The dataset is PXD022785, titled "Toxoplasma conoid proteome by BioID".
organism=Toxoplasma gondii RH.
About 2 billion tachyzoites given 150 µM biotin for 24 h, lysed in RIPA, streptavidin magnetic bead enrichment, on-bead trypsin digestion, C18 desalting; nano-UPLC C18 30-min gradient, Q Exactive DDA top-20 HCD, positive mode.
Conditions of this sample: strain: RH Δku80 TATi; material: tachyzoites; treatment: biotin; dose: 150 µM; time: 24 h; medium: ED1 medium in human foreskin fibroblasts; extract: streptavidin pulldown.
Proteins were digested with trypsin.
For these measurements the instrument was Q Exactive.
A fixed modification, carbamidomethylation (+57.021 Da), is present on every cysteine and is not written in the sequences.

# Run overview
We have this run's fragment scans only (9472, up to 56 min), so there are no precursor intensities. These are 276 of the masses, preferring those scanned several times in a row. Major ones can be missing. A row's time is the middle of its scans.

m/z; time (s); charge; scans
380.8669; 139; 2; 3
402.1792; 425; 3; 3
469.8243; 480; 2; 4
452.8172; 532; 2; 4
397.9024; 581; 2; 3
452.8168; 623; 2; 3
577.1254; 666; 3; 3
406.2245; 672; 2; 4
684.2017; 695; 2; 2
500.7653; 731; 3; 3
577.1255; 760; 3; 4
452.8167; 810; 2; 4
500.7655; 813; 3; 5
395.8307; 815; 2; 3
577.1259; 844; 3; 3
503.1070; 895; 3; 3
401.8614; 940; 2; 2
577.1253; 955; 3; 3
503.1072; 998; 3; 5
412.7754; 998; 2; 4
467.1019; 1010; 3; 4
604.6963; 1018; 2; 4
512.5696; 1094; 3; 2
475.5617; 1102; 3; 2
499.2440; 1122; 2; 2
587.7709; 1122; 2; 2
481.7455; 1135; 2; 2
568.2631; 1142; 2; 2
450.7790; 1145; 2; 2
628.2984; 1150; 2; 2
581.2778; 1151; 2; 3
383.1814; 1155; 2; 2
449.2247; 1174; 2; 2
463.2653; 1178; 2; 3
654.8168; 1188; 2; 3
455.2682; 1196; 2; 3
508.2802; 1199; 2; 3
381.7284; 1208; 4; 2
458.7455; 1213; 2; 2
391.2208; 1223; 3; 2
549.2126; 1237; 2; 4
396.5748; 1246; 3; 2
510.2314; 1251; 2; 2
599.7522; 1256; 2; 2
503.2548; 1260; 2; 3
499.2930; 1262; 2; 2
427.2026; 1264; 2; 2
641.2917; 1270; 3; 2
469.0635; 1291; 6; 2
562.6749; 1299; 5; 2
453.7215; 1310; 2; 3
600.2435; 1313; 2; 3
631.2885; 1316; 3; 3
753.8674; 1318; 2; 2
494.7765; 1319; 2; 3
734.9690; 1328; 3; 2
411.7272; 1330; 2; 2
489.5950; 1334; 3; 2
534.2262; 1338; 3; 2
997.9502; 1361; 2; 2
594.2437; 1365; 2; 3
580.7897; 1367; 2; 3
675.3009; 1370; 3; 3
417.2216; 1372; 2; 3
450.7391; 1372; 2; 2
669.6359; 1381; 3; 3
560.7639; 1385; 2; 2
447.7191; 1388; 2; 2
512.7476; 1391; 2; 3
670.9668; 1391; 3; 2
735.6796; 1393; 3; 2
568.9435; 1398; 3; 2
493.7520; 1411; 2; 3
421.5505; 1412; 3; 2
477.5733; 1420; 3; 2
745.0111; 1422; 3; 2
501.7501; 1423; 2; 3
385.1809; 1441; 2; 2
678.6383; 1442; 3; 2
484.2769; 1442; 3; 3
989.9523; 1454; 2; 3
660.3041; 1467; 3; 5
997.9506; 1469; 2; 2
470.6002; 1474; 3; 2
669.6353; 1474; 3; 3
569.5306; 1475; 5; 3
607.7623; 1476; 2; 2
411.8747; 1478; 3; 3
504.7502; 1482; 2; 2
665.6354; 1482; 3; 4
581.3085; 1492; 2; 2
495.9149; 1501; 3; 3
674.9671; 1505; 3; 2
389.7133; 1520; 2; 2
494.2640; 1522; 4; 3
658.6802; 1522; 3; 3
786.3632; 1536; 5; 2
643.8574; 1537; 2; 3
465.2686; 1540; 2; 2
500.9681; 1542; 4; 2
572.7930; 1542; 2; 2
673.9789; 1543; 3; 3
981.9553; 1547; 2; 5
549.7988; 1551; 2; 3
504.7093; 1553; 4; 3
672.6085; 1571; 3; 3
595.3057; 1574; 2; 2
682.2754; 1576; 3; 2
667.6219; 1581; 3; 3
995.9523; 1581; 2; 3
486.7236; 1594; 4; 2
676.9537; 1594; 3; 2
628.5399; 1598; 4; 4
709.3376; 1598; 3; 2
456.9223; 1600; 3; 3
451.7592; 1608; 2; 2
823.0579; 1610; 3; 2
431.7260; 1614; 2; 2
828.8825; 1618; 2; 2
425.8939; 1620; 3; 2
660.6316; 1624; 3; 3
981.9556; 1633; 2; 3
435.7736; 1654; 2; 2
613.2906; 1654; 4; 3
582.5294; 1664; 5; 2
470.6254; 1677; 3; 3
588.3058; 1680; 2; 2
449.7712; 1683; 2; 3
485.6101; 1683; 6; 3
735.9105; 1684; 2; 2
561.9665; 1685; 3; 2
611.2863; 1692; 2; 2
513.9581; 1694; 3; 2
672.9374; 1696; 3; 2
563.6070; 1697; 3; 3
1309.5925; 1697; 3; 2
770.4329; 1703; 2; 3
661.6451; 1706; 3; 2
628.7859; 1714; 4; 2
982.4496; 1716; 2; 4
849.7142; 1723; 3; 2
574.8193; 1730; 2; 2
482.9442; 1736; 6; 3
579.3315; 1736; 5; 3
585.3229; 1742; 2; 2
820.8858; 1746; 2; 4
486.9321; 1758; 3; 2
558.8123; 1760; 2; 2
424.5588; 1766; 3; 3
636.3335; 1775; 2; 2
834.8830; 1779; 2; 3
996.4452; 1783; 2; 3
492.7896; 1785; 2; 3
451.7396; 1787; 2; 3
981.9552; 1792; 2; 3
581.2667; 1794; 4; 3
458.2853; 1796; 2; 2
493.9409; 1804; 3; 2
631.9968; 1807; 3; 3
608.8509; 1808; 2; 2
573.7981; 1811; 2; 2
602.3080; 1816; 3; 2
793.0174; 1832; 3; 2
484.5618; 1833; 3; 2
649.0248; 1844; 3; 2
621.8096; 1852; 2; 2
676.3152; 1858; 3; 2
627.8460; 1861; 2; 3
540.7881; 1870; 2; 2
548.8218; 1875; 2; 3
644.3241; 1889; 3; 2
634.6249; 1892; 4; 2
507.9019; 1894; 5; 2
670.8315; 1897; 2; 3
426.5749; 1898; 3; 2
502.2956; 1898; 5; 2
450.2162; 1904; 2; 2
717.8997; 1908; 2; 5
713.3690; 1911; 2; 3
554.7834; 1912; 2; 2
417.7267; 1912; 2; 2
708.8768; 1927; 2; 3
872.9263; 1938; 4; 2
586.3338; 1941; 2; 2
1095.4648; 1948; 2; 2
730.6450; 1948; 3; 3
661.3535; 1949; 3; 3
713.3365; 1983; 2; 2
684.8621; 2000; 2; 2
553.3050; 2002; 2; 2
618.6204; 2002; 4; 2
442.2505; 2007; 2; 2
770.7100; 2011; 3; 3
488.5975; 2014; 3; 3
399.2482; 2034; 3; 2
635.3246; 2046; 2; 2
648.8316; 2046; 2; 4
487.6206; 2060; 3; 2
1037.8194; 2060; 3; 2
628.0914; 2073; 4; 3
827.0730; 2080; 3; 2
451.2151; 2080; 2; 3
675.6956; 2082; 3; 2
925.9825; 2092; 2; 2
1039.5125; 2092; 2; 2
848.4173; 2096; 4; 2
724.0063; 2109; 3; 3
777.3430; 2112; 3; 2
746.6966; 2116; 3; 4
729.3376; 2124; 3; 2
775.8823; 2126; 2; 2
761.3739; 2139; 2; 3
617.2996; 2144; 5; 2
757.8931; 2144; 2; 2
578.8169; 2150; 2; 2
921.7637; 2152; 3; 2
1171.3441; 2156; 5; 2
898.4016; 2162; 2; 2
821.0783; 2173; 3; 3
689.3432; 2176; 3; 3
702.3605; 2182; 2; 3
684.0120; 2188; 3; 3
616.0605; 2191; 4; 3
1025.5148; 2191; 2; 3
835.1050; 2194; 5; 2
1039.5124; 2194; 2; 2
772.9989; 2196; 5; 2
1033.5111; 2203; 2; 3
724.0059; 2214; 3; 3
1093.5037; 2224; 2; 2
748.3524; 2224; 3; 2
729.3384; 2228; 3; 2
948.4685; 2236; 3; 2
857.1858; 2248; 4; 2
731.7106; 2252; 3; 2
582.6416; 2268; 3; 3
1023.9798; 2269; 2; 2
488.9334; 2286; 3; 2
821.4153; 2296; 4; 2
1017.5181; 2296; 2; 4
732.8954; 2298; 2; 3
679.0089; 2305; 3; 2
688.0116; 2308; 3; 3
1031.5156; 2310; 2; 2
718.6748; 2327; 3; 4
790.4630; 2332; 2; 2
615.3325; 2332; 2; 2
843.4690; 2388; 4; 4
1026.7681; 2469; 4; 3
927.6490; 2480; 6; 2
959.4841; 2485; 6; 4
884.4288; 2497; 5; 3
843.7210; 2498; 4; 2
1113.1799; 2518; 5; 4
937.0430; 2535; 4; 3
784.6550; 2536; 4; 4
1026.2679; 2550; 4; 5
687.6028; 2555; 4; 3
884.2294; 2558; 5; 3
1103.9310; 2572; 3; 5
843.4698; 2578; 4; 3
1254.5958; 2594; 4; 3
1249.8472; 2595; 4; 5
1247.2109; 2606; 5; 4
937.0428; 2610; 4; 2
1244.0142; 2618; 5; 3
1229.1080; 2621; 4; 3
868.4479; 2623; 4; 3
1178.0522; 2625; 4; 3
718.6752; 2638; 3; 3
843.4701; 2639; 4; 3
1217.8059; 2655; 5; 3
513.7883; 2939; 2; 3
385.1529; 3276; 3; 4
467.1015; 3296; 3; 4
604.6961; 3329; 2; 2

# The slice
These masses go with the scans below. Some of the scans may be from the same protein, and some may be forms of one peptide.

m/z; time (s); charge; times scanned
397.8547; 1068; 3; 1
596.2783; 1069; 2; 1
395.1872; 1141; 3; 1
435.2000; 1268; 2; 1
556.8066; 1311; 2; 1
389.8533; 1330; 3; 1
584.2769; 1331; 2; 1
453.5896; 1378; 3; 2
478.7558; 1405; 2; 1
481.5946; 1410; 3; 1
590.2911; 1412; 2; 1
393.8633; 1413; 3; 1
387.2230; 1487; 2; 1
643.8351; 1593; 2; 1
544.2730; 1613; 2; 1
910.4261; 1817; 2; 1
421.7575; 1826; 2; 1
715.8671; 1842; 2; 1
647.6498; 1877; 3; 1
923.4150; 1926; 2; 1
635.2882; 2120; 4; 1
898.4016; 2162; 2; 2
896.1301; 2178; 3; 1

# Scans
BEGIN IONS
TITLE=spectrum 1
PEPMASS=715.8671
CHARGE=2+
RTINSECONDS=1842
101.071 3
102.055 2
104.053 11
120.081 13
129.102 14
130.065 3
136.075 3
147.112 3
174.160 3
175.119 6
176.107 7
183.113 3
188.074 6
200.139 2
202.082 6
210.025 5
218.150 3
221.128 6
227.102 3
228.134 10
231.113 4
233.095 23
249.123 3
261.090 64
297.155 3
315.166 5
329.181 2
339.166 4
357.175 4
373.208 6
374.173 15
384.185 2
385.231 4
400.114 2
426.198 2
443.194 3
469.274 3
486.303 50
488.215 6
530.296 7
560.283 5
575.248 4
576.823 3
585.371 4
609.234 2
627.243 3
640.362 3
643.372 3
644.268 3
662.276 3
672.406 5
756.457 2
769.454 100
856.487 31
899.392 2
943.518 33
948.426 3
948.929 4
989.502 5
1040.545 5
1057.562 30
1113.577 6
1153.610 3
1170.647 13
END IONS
Matched peaks: 175.119 (y1); 486.303 (y4); 585.371 (y5); 672.406 (y6); 769.454 (y7); 385.231 (y7 2+); 856.487 (y8); 943.518 (y9); 1057.562 (y10); 1170.647 (y11); 261.090 (b2); 374.173 (b3); 488.215 (b4); 575.248 (b5); 662.276 (b6); 469.274 (y4-NH3); 1153.610 (y11-NH3); 576.823 (y11-H2O 2+); 644.268 (b6-H2O); 233.095 (a2); 200.139 (internal LN-CO); 202.082 (internal NS); 228.134 (internal LN); 297.155 (internal LNS-H2O); 315.166 (internal LNS); 339.166 (internal ELN-H2O); 357.175 (internal ELN); 102.055 (Imm-E); 104.053 (Imm-M)
Putative IDs:
1. MELNSSPSVPLTR	almost certain, 99%

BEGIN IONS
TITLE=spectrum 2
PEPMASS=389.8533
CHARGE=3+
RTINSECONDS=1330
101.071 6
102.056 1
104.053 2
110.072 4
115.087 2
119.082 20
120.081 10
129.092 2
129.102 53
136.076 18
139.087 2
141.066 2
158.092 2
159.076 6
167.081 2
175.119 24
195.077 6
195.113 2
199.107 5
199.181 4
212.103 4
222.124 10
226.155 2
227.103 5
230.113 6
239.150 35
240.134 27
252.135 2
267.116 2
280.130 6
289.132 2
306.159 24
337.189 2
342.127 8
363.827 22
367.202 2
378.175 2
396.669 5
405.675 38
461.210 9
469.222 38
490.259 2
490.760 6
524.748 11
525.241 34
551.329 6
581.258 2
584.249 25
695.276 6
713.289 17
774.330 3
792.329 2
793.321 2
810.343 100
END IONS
Matched peaks: 175.119 (y1); 306.159 (y2); 469.222 (y3); 584.249 (y4); 713.289 (y5); 810.343 (y6); 405.675 (y6 2+); 230.113 (b2); 158.092 (y1-NH3); 289.132 (y2-NH3); 695.276 (y5-H2O); 792.329 (y6-H2O); 793.321 (y6-NH3); 396.669 (y6-H2O 2+); 461.210 (y7-NH3 2+); 524.748 (y8-H2O 2+); 525.241 (y8-NH3 2+); 212.103 (b2-H2O); 199.107 (internal PE-CO); 226.155 (internal KP); 227.103 (internal PE); 342.127 (internal PED); 101.071 (Imm-Q); 102.056 (Imm-E); 104.053 (Imm-M); 136.076 (Imm-Y)
Putative IDs:
1. TQKPEDYMR	almost certain, 99%

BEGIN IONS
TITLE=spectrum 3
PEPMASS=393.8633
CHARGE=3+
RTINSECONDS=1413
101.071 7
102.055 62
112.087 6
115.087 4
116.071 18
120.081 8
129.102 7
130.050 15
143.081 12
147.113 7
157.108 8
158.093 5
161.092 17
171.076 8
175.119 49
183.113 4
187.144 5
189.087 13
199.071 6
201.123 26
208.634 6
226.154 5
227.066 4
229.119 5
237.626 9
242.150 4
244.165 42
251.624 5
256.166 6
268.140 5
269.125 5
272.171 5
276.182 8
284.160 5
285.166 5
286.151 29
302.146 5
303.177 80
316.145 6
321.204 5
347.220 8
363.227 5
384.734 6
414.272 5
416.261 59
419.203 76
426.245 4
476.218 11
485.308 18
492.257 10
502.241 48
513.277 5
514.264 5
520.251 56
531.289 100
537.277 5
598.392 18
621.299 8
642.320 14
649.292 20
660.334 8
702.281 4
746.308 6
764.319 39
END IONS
Matched peaks: 175.119 (y1); 303.177 (y2); 416.261 (y3); 208.634 (y3 2+); 531.289 (y4); 660.334 (y5); 419.203 (b3); 520.251 (b4); 649.292 (b5); 764.319 (b6); 157.108 (y1-H2O); 158.093 (y1-NH3); 285.166 (y2-H2O); 286.151 (y2-NH3); 513.277 (y4-H2O); 514.264 (y4-NH3); 642.320 (y5-H2O); 502.241 (b4-H2O); 251.624 (b4-H2O 2+); 316.145 (b5-H2O 2+); 746.308 (b6-H2O); 276.182 (a2); 492.257 (a4); 621.299 (a5); 201.123 (internal DI-CO); 229.119 (internal DI); 242.150 (internal IQ); 101.071 (Imm-Q); 102.055 (Imm-E); 112.087 (Imm-R-NH3); 120.081 (Imm-F)
Putative IDs:
1. RFDTEDIQR	almost certain, 99%

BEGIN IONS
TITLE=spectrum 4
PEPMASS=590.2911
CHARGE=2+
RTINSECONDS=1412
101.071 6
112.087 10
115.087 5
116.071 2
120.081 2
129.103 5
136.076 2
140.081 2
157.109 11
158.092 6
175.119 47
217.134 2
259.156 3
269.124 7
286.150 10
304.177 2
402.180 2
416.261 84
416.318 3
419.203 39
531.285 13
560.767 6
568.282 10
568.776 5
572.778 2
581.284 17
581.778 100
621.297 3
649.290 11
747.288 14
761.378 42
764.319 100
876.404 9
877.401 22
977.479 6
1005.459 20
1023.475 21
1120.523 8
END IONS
The same neutral mass as scan 3, in a different charge state and at about the same time. Shared peaks include that scan's b3, b5, b6, y1, y3 and y4.
Matched peaks: 175.119 (y1); 416.261 (y3); 531.285 (y4); 761.378 (y6); 876.404 (y7); 1023.475 (y8); 304.177 (b2); 419.203 (b3); 649.290 (b5); 764.319 (b6); 877.401 (b7); 1005.459 (b8); 157.109 (y1-H2O); 158.092 (y1-NH3); 286.150 (y2-NH3); 402.180 (b3-NH3); 747.288 (b6-NH3); 621.297 (a5); 581.284 (p-H2O 2+); 581.778 (p-NH3 2+); 101.071 (Imm-Q); 112.087 (Imm-R-NH3); 120.081 (Imm-F)
Putative IDs:
1. RFDTEDIQR	almost certain, 99%

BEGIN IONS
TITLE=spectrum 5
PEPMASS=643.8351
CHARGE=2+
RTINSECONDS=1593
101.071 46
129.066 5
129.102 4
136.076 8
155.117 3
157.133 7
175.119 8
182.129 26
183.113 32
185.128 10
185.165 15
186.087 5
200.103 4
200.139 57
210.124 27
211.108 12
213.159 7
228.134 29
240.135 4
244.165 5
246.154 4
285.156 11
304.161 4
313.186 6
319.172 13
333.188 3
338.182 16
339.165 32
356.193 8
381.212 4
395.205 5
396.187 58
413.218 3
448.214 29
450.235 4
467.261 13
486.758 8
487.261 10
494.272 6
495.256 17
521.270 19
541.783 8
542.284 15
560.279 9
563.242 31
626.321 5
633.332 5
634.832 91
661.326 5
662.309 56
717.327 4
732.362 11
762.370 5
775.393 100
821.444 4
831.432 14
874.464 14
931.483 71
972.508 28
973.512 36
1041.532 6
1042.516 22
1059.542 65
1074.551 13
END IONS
Matched peaks: 175.119 (y1); 319.172 (y3); 448.214 (y4); 563.242 (y5); 662.309 (y6); 775.393 (y7); 874.464 (y8); 931.483 (y9); 1059.542 (y10); 228.134 (b2); 356.193 (b3); 413.218 (b4); 1041.532 (y10-H2O); 1042.516 (y10-NH3); 521.270 (y10-H2O 2+); 210.124 (b2-H2O); 211.108 (b2-NH3); 338.182 (b3-H2O); 339.165 (b3-NH3); 395.205 (b4-H2O); 396.187 (b4-NH3); 494.272 (b5-H2O); 495.256 (b5-NH3); 821.444 (b8-H2O); 101.071 (a1); 200.139 (a2); 634.832 (p-H2O 2+); 186.087 (internal QG); 285.156 (internal VQG)
Putative IDs:
1. QVQGVIVDESGR	almost certain, 99%
Likely interfering peptide: LVSGVVATQGEAR [z=2] - 213.159 (b2); 246.154 (y2); 560.279 (y5); 661.326 (y6); 732.362 (y7); 831.432 (y8); 1074.551 (y11)

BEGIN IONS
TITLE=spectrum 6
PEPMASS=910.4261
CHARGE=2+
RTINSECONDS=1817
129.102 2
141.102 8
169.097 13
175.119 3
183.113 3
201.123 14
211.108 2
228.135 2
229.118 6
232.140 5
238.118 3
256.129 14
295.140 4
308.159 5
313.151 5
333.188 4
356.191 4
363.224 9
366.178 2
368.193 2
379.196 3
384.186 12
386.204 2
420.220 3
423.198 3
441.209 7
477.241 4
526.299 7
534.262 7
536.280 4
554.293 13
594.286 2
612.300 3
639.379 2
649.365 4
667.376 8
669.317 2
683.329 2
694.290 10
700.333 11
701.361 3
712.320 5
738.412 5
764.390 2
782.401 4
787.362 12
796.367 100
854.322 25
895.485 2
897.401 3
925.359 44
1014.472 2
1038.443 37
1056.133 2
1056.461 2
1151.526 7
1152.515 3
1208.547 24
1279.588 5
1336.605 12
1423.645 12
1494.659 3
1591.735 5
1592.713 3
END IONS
Matched peaks: 175.119 (y1); 232.140 (y2); 333.188 (y3); 420.220 (y4); 477.241 (y5); 534.262 (y6); 694.290 (y7); 854.322 (y8); 925.359 (y9); 1038.443 (y10); 1151.526 (y11); 1208.547 (y12); 1279.588 (y13); 1336.605 (y14); 1423.645 (y15); 712.320 (y15 2+); 1591.735 (y17); 796.367 (y17 2+); 229.118 (b2); 612.300 (b7); 669.317 (b8); 782.401 (b9); 895.485 (b10); 787.362 (y17-H2O 2+); 211.108 (b2-H2O); 308.159 (b3-H2O); 379.196 (b4-H2O); 594.286 (b7-H2O); 764.390 (b9-H2O); 201.123 (a2); 141.102 (internal PA-CO); 169.097 (internal PA); 238.118 (internal PAS-H2O); 256.129 (internal PAS); 313.151 (internal PASG); 384.186 (internal PASGA); 441.209 (internal PASGAG)
Putative IDs:
1. EVPASGAGLLACCGGSTGR	almost certain, 99%

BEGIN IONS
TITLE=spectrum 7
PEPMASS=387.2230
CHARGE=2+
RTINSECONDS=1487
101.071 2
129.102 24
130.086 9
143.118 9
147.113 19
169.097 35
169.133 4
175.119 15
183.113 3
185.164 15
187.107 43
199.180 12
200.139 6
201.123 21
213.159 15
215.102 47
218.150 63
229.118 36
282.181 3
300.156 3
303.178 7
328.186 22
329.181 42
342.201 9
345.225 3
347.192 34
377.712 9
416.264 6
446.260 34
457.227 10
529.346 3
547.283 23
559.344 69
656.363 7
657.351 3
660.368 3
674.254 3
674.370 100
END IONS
Matched peaks: 147.113 (y1); 218.150 (y2); 347.192 (y3); 446.260 (y4); 559.344 (y5); 674.370 (y6); 215.102 (b2); 328.186 (b3); 129.102 (y1-H2O); 130.086 (y1-NH3); 200.139 (y2-H2O); 201.123 (y2-NH3); 329.181 (y3-H2O); 656.363 (y6-H2O); 187.107 (a2); 185.164 (internal LV-CO); 213.159 (internal LV); 229.118 (internal DL); 300.156 (internal VEA); 342.201 (internal LVE); 457.227 (internal DLVE)
Putative IDs:
1. VDLVEAK	almost certain, 99%

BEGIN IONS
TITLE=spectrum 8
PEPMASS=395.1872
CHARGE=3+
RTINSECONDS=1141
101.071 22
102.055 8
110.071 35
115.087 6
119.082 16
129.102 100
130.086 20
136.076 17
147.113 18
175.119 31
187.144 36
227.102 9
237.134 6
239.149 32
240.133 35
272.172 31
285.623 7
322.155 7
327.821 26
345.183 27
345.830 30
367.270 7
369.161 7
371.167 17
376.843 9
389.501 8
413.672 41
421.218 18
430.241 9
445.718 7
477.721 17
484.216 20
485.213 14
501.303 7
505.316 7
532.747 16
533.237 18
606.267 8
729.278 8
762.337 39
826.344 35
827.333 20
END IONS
Against scan 2, the neutral mass is about 16.00 Da heavier. The peaks in common include scan 2's y1. Moved by the same mass, divided by the ion's charge: scan 2's y2 to 322.155, y3 to 485.213, y5 to 729.278, y6 to 826.344, y6 2+ to 413.672.
Matched peaks: 175.119 (y1); 322.155 (y2); 485.213 (y3); 729.278 (y5); 826.344 (y6); 413.672 (y6 2+); 477.721 (y7 2+); 421.218 (y3-CH4SO); 762.337 (y6-CH4SO); 445.718 (y7-CH4SO 2+); 532.747 (y8-H2O 2+); 533.237 (y8-NH3 2+); 101.071 (Imm-Q); 102.055 (Imm-E); 136.076 (Imm-Y)
Putative IDs:
1. TQKPEDYM(ox)R	highly likely, 90%

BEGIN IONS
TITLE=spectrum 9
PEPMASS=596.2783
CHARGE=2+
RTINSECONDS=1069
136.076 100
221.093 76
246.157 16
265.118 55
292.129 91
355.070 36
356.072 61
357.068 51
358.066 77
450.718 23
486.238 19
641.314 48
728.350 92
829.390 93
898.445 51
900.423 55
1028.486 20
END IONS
Matched peaks: 246.157 (y2); 641.314 (y6); 728.350 (y7); 829.390 (y8); 900.423 (y9); 450.718 (y9 2+); 486.238 (y10 2+); 1028.486 (y11); 221.093 (b2); 292.129 (b3); 136.076 (Imm-Y)
Putative IDs:
1. YGAATSSGNHAR	almost certain, 99%

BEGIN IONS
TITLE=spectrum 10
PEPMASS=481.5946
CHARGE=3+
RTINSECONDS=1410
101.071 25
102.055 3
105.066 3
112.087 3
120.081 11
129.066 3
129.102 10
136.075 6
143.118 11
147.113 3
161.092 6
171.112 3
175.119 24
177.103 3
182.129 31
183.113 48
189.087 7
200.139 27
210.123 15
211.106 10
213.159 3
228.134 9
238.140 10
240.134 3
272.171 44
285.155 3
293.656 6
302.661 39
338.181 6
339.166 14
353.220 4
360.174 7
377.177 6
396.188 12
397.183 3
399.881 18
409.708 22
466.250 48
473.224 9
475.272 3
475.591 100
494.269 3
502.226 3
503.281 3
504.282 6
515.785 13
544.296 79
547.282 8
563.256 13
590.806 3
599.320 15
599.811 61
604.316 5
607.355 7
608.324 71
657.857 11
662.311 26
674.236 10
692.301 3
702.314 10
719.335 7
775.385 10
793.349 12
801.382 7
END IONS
Against scan 5, the neutral mass is about 156.11 Da heavier. The peaks in common include scan 5's b2 and y1. Shifted by that mass: scan 5's y3 to 475.272 (y4 here), y4 to 604.316 (y5 here), y5 to 719.335 (y6 here).
Matched peaks: 175.119 (y1); 475.272 (y4); 238.140 (y4 2+); 604.316 (y5); 302.661 (y5 2+); 719.335 (y6); 360.174 (y6 2+); 409.708 (y7 2+); 466.250 (y8 2+); 515.785 (y9 2+); 544.296 (y10 2+); 608.324 (y11 2+); 657.857 (y12 2+); 228.134 (b2); 293.656 (y5-H2O 2+); 702.314 (y6-NH3); 801.382 (y7-NH3); 599.320 (y11-H2O 2+); 599.811 (y11-NH3 2+); 210.123 (b2-H2O); 211.106 (b2-NH3); 338.181 (b3-H2O); 339.166 (b3-NH3); 396.188 (b4-NH3); 494.269 (b5-H2O); 607.355 (b6-H2O); 101.071 (a1); 200.139 (a2); 475.591 (p-H2O 3+); 213.159 (internal VI); 285.155 (internal VQG); 102.055 (Imm-E); 112.087 (Imm-R-NH3)
Putative IDs:
1. QVQGVIVDESGRR	almost certain, 99%

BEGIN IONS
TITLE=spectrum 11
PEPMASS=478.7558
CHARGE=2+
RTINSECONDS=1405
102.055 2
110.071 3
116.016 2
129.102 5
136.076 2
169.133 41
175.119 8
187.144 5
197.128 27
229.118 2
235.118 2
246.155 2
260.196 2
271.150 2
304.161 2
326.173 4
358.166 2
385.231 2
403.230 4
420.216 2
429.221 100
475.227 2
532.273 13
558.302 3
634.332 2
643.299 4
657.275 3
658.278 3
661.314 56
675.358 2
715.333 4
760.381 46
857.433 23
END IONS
Matched peaks: 175.119 (y1); 304.161 (y2); 403.230 (y3); 532.273 (y4); 661.314 (y5); 760.381 (y6); 857.433 (y7); 429.221 (y7 2+); 197.128 (b2); 643.299 (y5-H2O); 420.216 (y7-H2O 2+); 169.133 (a2); 229.118 (internal VE); 326.173 (internal PVE); 102.055 (Imm-E)
Putative IDs:
1. VPVEEVER	almost certain, 99%

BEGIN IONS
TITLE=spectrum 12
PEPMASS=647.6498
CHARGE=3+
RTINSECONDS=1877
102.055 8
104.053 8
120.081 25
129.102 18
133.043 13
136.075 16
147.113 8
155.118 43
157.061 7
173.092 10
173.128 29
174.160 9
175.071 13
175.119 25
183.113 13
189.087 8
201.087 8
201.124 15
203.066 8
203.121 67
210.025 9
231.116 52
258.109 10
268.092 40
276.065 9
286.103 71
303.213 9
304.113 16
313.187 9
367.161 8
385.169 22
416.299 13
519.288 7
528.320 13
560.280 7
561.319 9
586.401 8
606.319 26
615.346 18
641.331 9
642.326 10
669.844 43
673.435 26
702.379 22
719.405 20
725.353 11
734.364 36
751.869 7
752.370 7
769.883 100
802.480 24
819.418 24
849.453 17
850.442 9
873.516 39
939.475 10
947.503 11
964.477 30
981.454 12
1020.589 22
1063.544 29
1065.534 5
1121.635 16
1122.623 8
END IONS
Matched peaks: 175.119 (y1); 303.213 (y2); 416.299 (y3); 586.401 (y5); 673.435 (y6); 802.480 (y7); 873.516 (y8); 1020.589 (y9); 1121.635 (y10); 561.319 (y10 2+); 641.331 (y11 2+); 669.844 (y12 2+); 734.364 (y13 2+); 769.883 (y14 2+); 819.418 (y15 2+); 203.066 (b2); 304.113 (b3); 725.353 (y13-H2O 2+); 286.103 (b3-H2O); 385.169 (b4-H2O); 175.071 (a2); 173.092 (internal AE-CO); 173.128 (internal TV-CO); 183.113 (internal TV-H2O); 189.087 (internal ST); 201.087 (internal AE); 201.124 (internal TV); 258.109 (internal AEG); 102.055 (Imm-E); 120.081 (Imm-F); 133.043 (Imm-C(cam))
Putative IDs:
1. DSTVAEGCTFAESAVIKR	almost certain, 99%

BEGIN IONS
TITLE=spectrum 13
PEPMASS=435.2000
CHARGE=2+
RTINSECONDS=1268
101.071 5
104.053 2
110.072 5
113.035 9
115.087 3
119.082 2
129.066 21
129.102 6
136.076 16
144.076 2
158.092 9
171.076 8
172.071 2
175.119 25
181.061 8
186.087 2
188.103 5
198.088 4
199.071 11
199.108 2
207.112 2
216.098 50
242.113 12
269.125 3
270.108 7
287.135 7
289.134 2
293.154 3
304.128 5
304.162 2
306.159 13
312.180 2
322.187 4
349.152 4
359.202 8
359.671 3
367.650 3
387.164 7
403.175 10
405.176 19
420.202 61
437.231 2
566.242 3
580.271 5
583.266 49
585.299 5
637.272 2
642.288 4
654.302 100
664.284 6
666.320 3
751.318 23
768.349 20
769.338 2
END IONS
Matched peaks: 175.119 (y1); 306.159 (y2); 420.202 (y3); 583.266 (y4); 654.302 (y5); 768.349 (y6); 216.098 (b2); 287.135 (b3); 158.092 (y1-NH3); 289.134 (y2-NH3); 403.175 (y3-NH3); 566.242 (y4-NH3); 637.272 (y5-NH3); 751.318 (y6-NH3); 198.088 (b2-H2O); 199.071 (b2-NH3); 269.125 (b3-H2O); 270.108 (b3-NH3); 188.103 (a2); 186.087 (internal NA); 349.152 (internal NAY); 104.053 (Imm-M); 136.076 (Imm-Y)
Putative IDs:
1. TNAYNMR	almost certain, 99%

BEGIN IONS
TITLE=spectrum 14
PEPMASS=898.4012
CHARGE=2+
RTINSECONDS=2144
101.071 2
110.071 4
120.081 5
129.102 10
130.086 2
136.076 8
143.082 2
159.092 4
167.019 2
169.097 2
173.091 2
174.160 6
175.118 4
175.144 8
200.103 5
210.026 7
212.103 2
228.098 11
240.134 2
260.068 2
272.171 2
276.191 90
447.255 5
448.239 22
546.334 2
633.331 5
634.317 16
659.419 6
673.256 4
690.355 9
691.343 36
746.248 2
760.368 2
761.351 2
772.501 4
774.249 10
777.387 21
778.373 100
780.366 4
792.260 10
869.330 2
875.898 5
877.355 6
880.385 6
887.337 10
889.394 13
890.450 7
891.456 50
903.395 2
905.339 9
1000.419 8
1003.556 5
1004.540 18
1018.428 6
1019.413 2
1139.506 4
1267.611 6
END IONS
Matched peaks: none
Putative IDs: unidentified

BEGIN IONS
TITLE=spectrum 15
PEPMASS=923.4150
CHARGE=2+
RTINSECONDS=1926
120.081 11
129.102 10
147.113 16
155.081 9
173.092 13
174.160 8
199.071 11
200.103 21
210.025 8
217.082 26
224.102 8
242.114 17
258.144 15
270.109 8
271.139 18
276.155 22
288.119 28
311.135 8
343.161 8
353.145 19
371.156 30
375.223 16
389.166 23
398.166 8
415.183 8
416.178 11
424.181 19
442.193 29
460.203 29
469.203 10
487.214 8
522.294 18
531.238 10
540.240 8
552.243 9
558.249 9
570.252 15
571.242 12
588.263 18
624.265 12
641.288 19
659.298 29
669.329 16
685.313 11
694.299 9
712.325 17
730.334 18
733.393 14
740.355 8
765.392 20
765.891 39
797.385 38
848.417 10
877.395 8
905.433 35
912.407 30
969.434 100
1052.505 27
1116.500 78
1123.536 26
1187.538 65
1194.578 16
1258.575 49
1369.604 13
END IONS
Matched peaks: none
Putative IDs: unidentified
A peptide near this m/z would explain some peaks: ATSEAQAAFGNGAM(ox)FVEK [z=2] - 147.113 (y1); 173.092 (b2); 276.155 (y2); 375.223 (y3); 389.166 (b4); 460.203 (b5); 522.294 (y4); 588.263 (b6); 659.298 (b7); 669.329 (y5); 730.334 (b8); 797.385 (y7)

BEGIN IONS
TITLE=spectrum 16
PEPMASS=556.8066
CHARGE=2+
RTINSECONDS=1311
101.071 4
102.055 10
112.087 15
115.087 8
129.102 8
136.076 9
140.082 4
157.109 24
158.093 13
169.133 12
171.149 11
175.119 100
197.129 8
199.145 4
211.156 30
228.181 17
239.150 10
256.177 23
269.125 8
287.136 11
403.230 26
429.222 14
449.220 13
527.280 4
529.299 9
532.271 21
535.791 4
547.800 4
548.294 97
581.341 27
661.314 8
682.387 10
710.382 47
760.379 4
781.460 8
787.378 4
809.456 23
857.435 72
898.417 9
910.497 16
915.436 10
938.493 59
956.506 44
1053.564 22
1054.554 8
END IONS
Against scan 11, the neutral mass is about 156.10 Da heavier. Shared peaks include that scan's y1, y3, y4, y5, y6, y7 and y7 2+.
Matched peaks: 175.119 (y1); 403.230 (y3); 532.271 (y4); 661.314 (y5); 760.379 (y6); 857.435 (y7); 429.222 (y7 2+); 956.506 (y8); 256.177 (b2); 581.341 (b5); 710.382 (b6); 809.456 (b7); 938.493 (b8); 157.109 (y1-H2O); 158.093 (y1-NH3); 287.136 (y2-NH3); 239.150 (b2-NH3); 228.181 (a2); 682.387 (a6); 781.460 (a7); 910.497 (a8); 547.800 (p-H2O 2+); 548.294 (p-NH3 2+); 169.133 (internal VP-CO); 197.129 (internal VP); 102.055 (Imm-E); 112.087 (Imm-R-NH3)
Putative IDs:
1. RVPVEEVER	almost certain, 99%

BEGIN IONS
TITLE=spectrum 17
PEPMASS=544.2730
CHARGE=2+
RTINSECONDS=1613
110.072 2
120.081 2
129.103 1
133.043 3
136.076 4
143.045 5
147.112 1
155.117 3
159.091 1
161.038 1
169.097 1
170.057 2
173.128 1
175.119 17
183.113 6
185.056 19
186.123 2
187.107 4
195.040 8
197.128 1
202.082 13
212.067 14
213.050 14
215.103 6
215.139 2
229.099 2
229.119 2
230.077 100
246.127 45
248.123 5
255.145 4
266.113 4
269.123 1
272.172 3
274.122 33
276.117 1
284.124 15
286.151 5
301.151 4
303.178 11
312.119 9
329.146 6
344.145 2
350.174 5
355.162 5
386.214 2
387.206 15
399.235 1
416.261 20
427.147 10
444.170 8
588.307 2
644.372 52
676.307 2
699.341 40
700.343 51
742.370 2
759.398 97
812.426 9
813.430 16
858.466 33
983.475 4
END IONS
Matched peaks: 175.119 (y1); 303.178 (y2); 416.261 (y3); 644.372 (y5); 759.398 (y6); 858.466 (y7); 230.077 (b2); 329.146 (b3); 444.170 (b4); 286.151 (y2-NH3); 399.235 (y3-NH3); 742.370 (y6-NH3); 212.067 (b2-H2O); 213.050 (b2-NH3); 312.119 (b3-NH3); 427.147 (b4-NH3); 202.082 (a2); 301.151 (a3); 187.107 (internal VD-CO); 215.103 (internal VD); 229.119 (internal VE); 344.145 (internal DVE)
Putative IDs:
1. DNVDVEIQR	almost certain, 99%

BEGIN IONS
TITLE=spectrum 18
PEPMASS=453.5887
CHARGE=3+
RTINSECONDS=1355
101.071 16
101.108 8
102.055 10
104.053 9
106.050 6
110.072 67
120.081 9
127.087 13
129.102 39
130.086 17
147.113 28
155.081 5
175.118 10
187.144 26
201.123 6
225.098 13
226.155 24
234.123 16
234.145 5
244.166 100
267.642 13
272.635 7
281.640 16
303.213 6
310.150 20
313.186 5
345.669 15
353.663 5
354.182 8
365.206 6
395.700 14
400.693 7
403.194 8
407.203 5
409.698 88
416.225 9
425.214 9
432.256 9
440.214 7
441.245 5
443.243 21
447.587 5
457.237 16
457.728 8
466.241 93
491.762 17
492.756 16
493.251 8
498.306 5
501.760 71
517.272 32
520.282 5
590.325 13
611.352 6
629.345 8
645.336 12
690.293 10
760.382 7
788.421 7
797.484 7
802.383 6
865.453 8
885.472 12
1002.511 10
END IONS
Matched peaks: 147.113 (y1); 244.166 (y2); 797.484 (y8); 611.352 (y12 2+); 225.098 (b2); 425.214 (b4); 281.640 (b5 2+); 310.150 (b6 2+); 345.669 (b7 2+); 409.698 (b8 2+); 466.241 (b9 2+); 1002.511 (b10); 501.760 (b10 2+); 129.102 (y1-H2O); 130.086 (y1-NH3); 226.155 (y2-H2O); 407.203 (b4-H2O); 272.635 (b5-H2O 2+); 400.693 (b8-H2O 2+); 457.237 (b9-H2O 2+); 457.728 (b9-NH3 2+); 492.756 (b10-H2O 2+); 493.251 (b10-NH3 2+); 447.587 (p-H2O 3+); 201.123 (internal SI); 313.186 (internal AQL); 101.071 (Imm-Q); 101.108 (Imm-K); 110.072 (Imm-H)
Putative IDs:
1. HSISHGAQLAIPK	almost certain, 99%

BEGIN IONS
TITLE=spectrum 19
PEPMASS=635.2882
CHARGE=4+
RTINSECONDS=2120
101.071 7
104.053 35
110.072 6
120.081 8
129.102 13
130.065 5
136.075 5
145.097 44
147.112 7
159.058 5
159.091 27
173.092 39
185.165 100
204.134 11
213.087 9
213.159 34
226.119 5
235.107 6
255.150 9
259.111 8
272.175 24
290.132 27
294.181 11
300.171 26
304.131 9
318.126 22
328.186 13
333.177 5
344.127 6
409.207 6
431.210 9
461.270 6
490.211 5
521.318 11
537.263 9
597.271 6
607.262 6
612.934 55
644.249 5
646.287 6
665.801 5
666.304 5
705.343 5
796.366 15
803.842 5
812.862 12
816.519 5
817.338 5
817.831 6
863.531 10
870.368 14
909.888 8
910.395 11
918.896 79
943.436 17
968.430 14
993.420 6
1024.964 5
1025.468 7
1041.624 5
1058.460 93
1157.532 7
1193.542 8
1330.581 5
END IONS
Matched peaks: 147.112 (y1); 204.134 (y2); 333.177 (y3); 461.270 (y4); 705.343 (y6); 993.420 (y8); 1193.542 (y10); 597.271 (y10 2+); 665.801 (y11 2+); 812.862 (y13 2+); 870.368 (y14 2+); 918.896 (y15 2+); 612.934 (y15 3+); 968.430 (y16 2+); 1024.964 (y17 2+); 173.092 (b2); 304.131 (b3); 490.211 (b4); 129.102 (y1-H2O); 803.842 (y13-H2O 2+); 909.888 (y15-H2O 2+); 145.097 (a2); 185.165 (internal LV-CO); 213.087 (internal PD); 213.159 (internal LV); 272.175 (internal WL-CO); 290.132 (internal MW-CO); 300.171 (internal WL); 318.126 (internal MW); 344.127 (internal PDM); 431.210 (internal MWL); 644.249 (internal PDMYH); 101.071 (Imm-Q); 104.053 (Imm-M); 110.072 (Imm-H); 136.075 (Imm-Y); 159.091 (Imm-W); 666.304 (y11 2+ iso1); 910.395 (y15-H2O 2+ iso1); 1025.468 (y17 2+ iso1)
Putative IDs:
1. TAMWLVPDMYHSLCQEDKEGK	highly likely, 90%

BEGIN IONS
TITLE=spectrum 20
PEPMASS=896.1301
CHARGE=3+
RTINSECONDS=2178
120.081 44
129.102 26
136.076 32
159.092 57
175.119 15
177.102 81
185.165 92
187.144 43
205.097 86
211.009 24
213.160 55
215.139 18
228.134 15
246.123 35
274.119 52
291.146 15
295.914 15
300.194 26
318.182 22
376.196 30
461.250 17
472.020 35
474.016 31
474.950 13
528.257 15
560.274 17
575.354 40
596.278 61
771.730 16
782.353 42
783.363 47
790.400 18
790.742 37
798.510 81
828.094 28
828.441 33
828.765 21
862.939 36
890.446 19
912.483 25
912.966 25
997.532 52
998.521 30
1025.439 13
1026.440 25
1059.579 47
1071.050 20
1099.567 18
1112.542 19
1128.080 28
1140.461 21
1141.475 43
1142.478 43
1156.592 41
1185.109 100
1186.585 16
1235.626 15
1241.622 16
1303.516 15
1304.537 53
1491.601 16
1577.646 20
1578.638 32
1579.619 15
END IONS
Matched peaks: 575.354 (y5); 1059.579 (y10); 912.483 (y16 2+); 997.532 (y18 2+); 1071.050 (y19 2+); 1099.567 (y20 2+); 1128.080 (y21 2+); 1156.592 (y22 2+); 1185.109 (y23 2+); 790.400 (y23 3+); 828.094 (y24 3+); 205.097 (b2); 318.182 (b3); 862.939 (b17 2+); 129.102 (y1-H2O); 528.257 (b7-H2O); 177.102 (a2); 890.446 (p-NH3 3+); 228.134 (internal LGG); 120.081 (Imm-F); 136.076 (Imm-Y); 790.742 (y23 3+ iso1)
Putative IDs:
1. GFLGGGGFGLVYHVEHPTTGQPFALK	highly likely, 90%
Likely interfering peptide: LVSWYDNEWGYSNR [z=2] - 175.119 (y1); 213.160 (b2); 300.194 (b3); 596.278 (y5); 782.353 (y6); 1025.439 (y8); 1140.461 (y9)

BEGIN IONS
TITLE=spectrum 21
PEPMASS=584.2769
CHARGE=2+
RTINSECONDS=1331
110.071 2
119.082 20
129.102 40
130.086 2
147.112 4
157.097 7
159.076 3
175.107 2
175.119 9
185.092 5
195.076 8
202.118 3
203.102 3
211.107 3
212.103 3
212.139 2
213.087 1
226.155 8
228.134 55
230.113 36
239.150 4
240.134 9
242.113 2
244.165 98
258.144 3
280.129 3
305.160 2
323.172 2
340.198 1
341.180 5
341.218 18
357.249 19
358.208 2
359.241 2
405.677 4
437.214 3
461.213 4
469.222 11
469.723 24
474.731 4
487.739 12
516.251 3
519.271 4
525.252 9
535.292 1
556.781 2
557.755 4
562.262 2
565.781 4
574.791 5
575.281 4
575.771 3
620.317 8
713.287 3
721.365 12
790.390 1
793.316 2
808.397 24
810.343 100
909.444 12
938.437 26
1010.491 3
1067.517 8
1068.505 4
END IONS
Same neutral mass as scan 2, at another charge and at about the same time. Shared peaks include scan 2's b2, y1, y3, y5, y6 and y6 2+.
Matched peaks: 175.119 (y1); 469.222 (y3); 713.287 (y5); 810.343 (y6); 405.677 (y6 2+); 938.437 (y7); 469.723 (y7 2+); 230.113 (b2); 358.208 (b3); 228.134 (b4 2+); 793.316 (y6-NH3); 461.213 (y7-NH3 2+); 212.103 (b2-H2O); 213.087 (b2-NH3); 340.198 (b3-H2O); 341.180 (b3-NH3); 202.118 (a2); 226.155 (internal KP)
Putative IDs:
1. TQKPEDYMR	almost certain, 98%

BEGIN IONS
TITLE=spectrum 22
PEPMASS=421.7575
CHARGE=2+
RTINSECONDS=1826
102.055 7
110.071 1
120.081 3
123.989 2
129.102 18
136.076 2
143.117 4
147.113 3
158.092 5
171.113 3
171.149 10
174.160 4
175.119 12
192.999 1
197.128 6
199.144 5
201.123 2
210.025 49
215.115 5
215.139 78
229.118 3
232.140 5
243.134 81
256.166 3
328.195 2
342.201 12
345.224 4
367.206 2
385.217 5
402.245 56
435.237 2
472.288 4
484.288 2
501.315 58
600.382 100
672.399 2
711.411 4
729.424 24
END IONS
Matched peaks: 175.119 (y1); 232.140 (y2); 345.224 (y3); 402.245 (y4); 501.315 (y5); 600.382 (y6); 729.424 (y7); 243.134 (b2); 342.201 (b3); 158.092 (y1-NH3); 215.115 (y2-NH3); 328.195 (y3-NH3); 385.217 (y4-NH3); 484.288 (y5-NH3); 711.411 (y7-H2O); 215.139 (a2); 143.117 (internal GL-CO); 171.113 (internal GL); 171.149 (internal VV-CO); 199.144 (internal VV); 201.123 (internal EV-CO); 229.118 (internal EV); 256.166 (internal VVG); 102.055 (Imm-E)
Putative IDs:
1. LEVVGLGR	almost certain, 99%

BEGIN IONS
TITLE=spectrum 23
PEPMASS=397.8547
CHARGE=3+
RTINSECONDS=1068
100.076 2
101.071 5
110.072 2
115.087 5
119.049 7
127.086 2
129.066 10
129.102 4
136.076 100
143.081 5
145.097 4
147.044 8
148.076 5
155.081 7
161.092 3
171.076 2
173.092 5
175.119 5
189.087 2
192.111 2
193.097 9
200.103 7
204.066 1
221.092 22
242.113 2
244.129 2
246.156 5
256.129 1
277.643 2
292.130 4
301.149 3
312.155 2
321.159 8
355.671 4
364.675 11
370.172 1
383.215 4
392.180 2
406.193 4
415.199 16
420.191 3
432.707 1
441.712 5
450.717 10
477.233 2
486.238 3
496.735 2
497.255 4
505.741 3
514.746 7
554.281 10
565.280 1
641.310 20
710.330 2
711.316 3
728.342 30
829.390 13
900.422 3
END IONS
The same neutral mass as scan 9, at another charge and at about the same time. Shared peaks include that scan's b3, y2, y6, y7, y8, y9, y9 2+ and y10 2+.
Matched peaks: 175.119 (y1); 246.156 (y2); 383.215 (y3); 192.111 (y3 2+); 497.255 (y4); 554.281 (y5); 277.643 (y5 2+); 641.310 (y6); 321.159 (y6 2+); 728.342 (y7); 364.675 (y7 2+); 829.390 (y8); 415.199 (y8 2+); 900.422 (y9); 450.717 (y9 2+); 486.238 (y10 2+); 514.746 (y11 2+); 221.092 (b2); 292.130 (b3); 312.155 (y6-H2O 2+); 710.330 (y7-H2O); 711.316 (y7-NH3); 355.671 (y7-H2O 2+); 406.193 (y8-H2O 2+); 441.712 (y9-H2O 2+); 477.233 (y10-H2O 2+); 505.741 (y11-H2O 2+); 193.097 (a2); 392.180 (p-NH3 3+); 101.071 (internal GA-CO); 115.087 (internal AA-CO); 129.066 (internal GA); 143.081 (internal AA); 145.097 (internal AT-CO); 155.081 (internal AT-H2O); 161.092 (internal TS-CO); 171.076 (internal TS-H2O); 173.092 (internal AT); 189.087 (internal TS); 200.103 (internal GAA); 244.129 (internal AAT); 301.149 (internal GAAT); 110.072 (Imm-H); 136.076 (Imm-Y)
Putative IDs:
1. YGAATSSGNHAR	almost certain, 99%

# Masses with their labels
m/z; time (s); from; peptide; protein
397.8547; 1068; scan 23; YGAATSSGNHAR; Serine aminopeptidase S33 domain-containing protein (A0A7J6KBG2)
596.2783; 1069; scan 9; YGAATSSGNHAR; Serine aminopeptidase S33 domain-containing protein (A0A7J6KBG2)
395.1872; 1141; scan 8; TQKPEDYM(ox)R; Serine aminopeptidase S33 domain-containing protein (A0A7J6KBG2)
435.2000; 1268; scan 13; TNAYNMR; rop17
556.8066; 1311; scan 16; RVPVEEVER; Serine aminopeptidase S33 domain-containing protein (A0A7J6KBG2)
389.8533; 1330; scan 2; TQKPEDYMR; Serine aminopeptidase S33 domain-containing protein (A0A7J6KBG2)
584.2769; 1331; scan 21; TQKPEDYMR; Serine aminopeptidase S33 domain-containing protein (A0A7J6KBG2)
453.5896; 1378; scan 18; HSISHGAQLAIPK; Translation initiation factor eIF2B subunit gamma (A0A125YNU4)
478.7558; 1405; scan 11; VPVEEVER; Serine aminopeptidase S33 domain-containing protein (A0A7J6KBG2)
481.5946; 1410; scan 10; QVQGVIVDESGRR; Serine aminopeptidase S33 domain-containing protein (A0A7J6KBG2)
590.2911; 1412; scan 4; RFDTEDIQR; Serine aminopeptidase S33 domain-containing protein (A0A7J6KBG2)
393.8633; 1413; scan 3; RFDTEDIQR; Serine aminopeptidase S33 domain-containing protein (A0A7J6KBG2)
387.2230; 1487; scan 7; VDLVEAK; Serine aminopeptidase S33 domain-containing protein (A0A7J6KBG2)
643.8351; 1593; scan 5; QVQGVIVDESGR; Serine aminopeptidase S33 domain-containing protein (A0A7J6KBG2)
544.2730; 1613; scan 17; DNVDVEIQR; GT1
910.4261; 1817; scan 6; EVPASGAGLLACCGGSTGR; Serine aminopeptidase S33 domain-containing protein (A0A7J6KBG2)
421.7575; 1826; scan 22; LEVVGLGR; Translation initiation factor eIF2B subunit gamma (A0A125YNU4)
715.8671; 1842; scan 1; MELNSSPSVPLTR; GT1
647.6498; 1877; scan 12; DSTVAEGCTFAESAVIKR; Translation initiation factor eIF2B subunit gamma (A0A125YNU4)
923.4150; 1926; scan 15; no label; -
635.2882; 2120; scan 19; TAMWLVPDMYHSLCQEDKEGK; Serine aminopeptidase S33 domain-containing protein (A0A7J6KBG2)
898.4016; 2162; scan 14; no label; -
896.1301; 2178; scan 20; GFLGGGGFGLVYHVEHPTTGQPFALK; rop17

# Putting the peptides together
- Scans 1 and 17: 2 peptides of Hexose transporter 1 (GT1, Q8MUM2). These scans cover residues 269-277 and 519-531 of its 568 residues.
- Scans 2, 3, 4, 5, 6, 7, 8, 9, 10, 11, 16, 19, 21 and 23: 10 peptides of Serine aminopeptidase S33 domain-containing protein (TGRH88_025620, A0A7J6KBG2). These scans cover residues 721-729, 749-767, 771-777, 849-869, 872-880 and 885-917 of its 955 residues.
- Scans 12, 18 and 22: 3 peptides of Translation initiation factor eIF2B subunit gamma (BN1205_038040, A0A125YNU4). These scans cover residues 109-116, 245-257 and 430-447 of its 525 residues.
- Scans 13 and 20: 2 peptides of Serine/threonine-protein kinase ROP17 (rop17, Q2PAY3). These scans cover residues 287-312 and 407-413 of its 608 residues.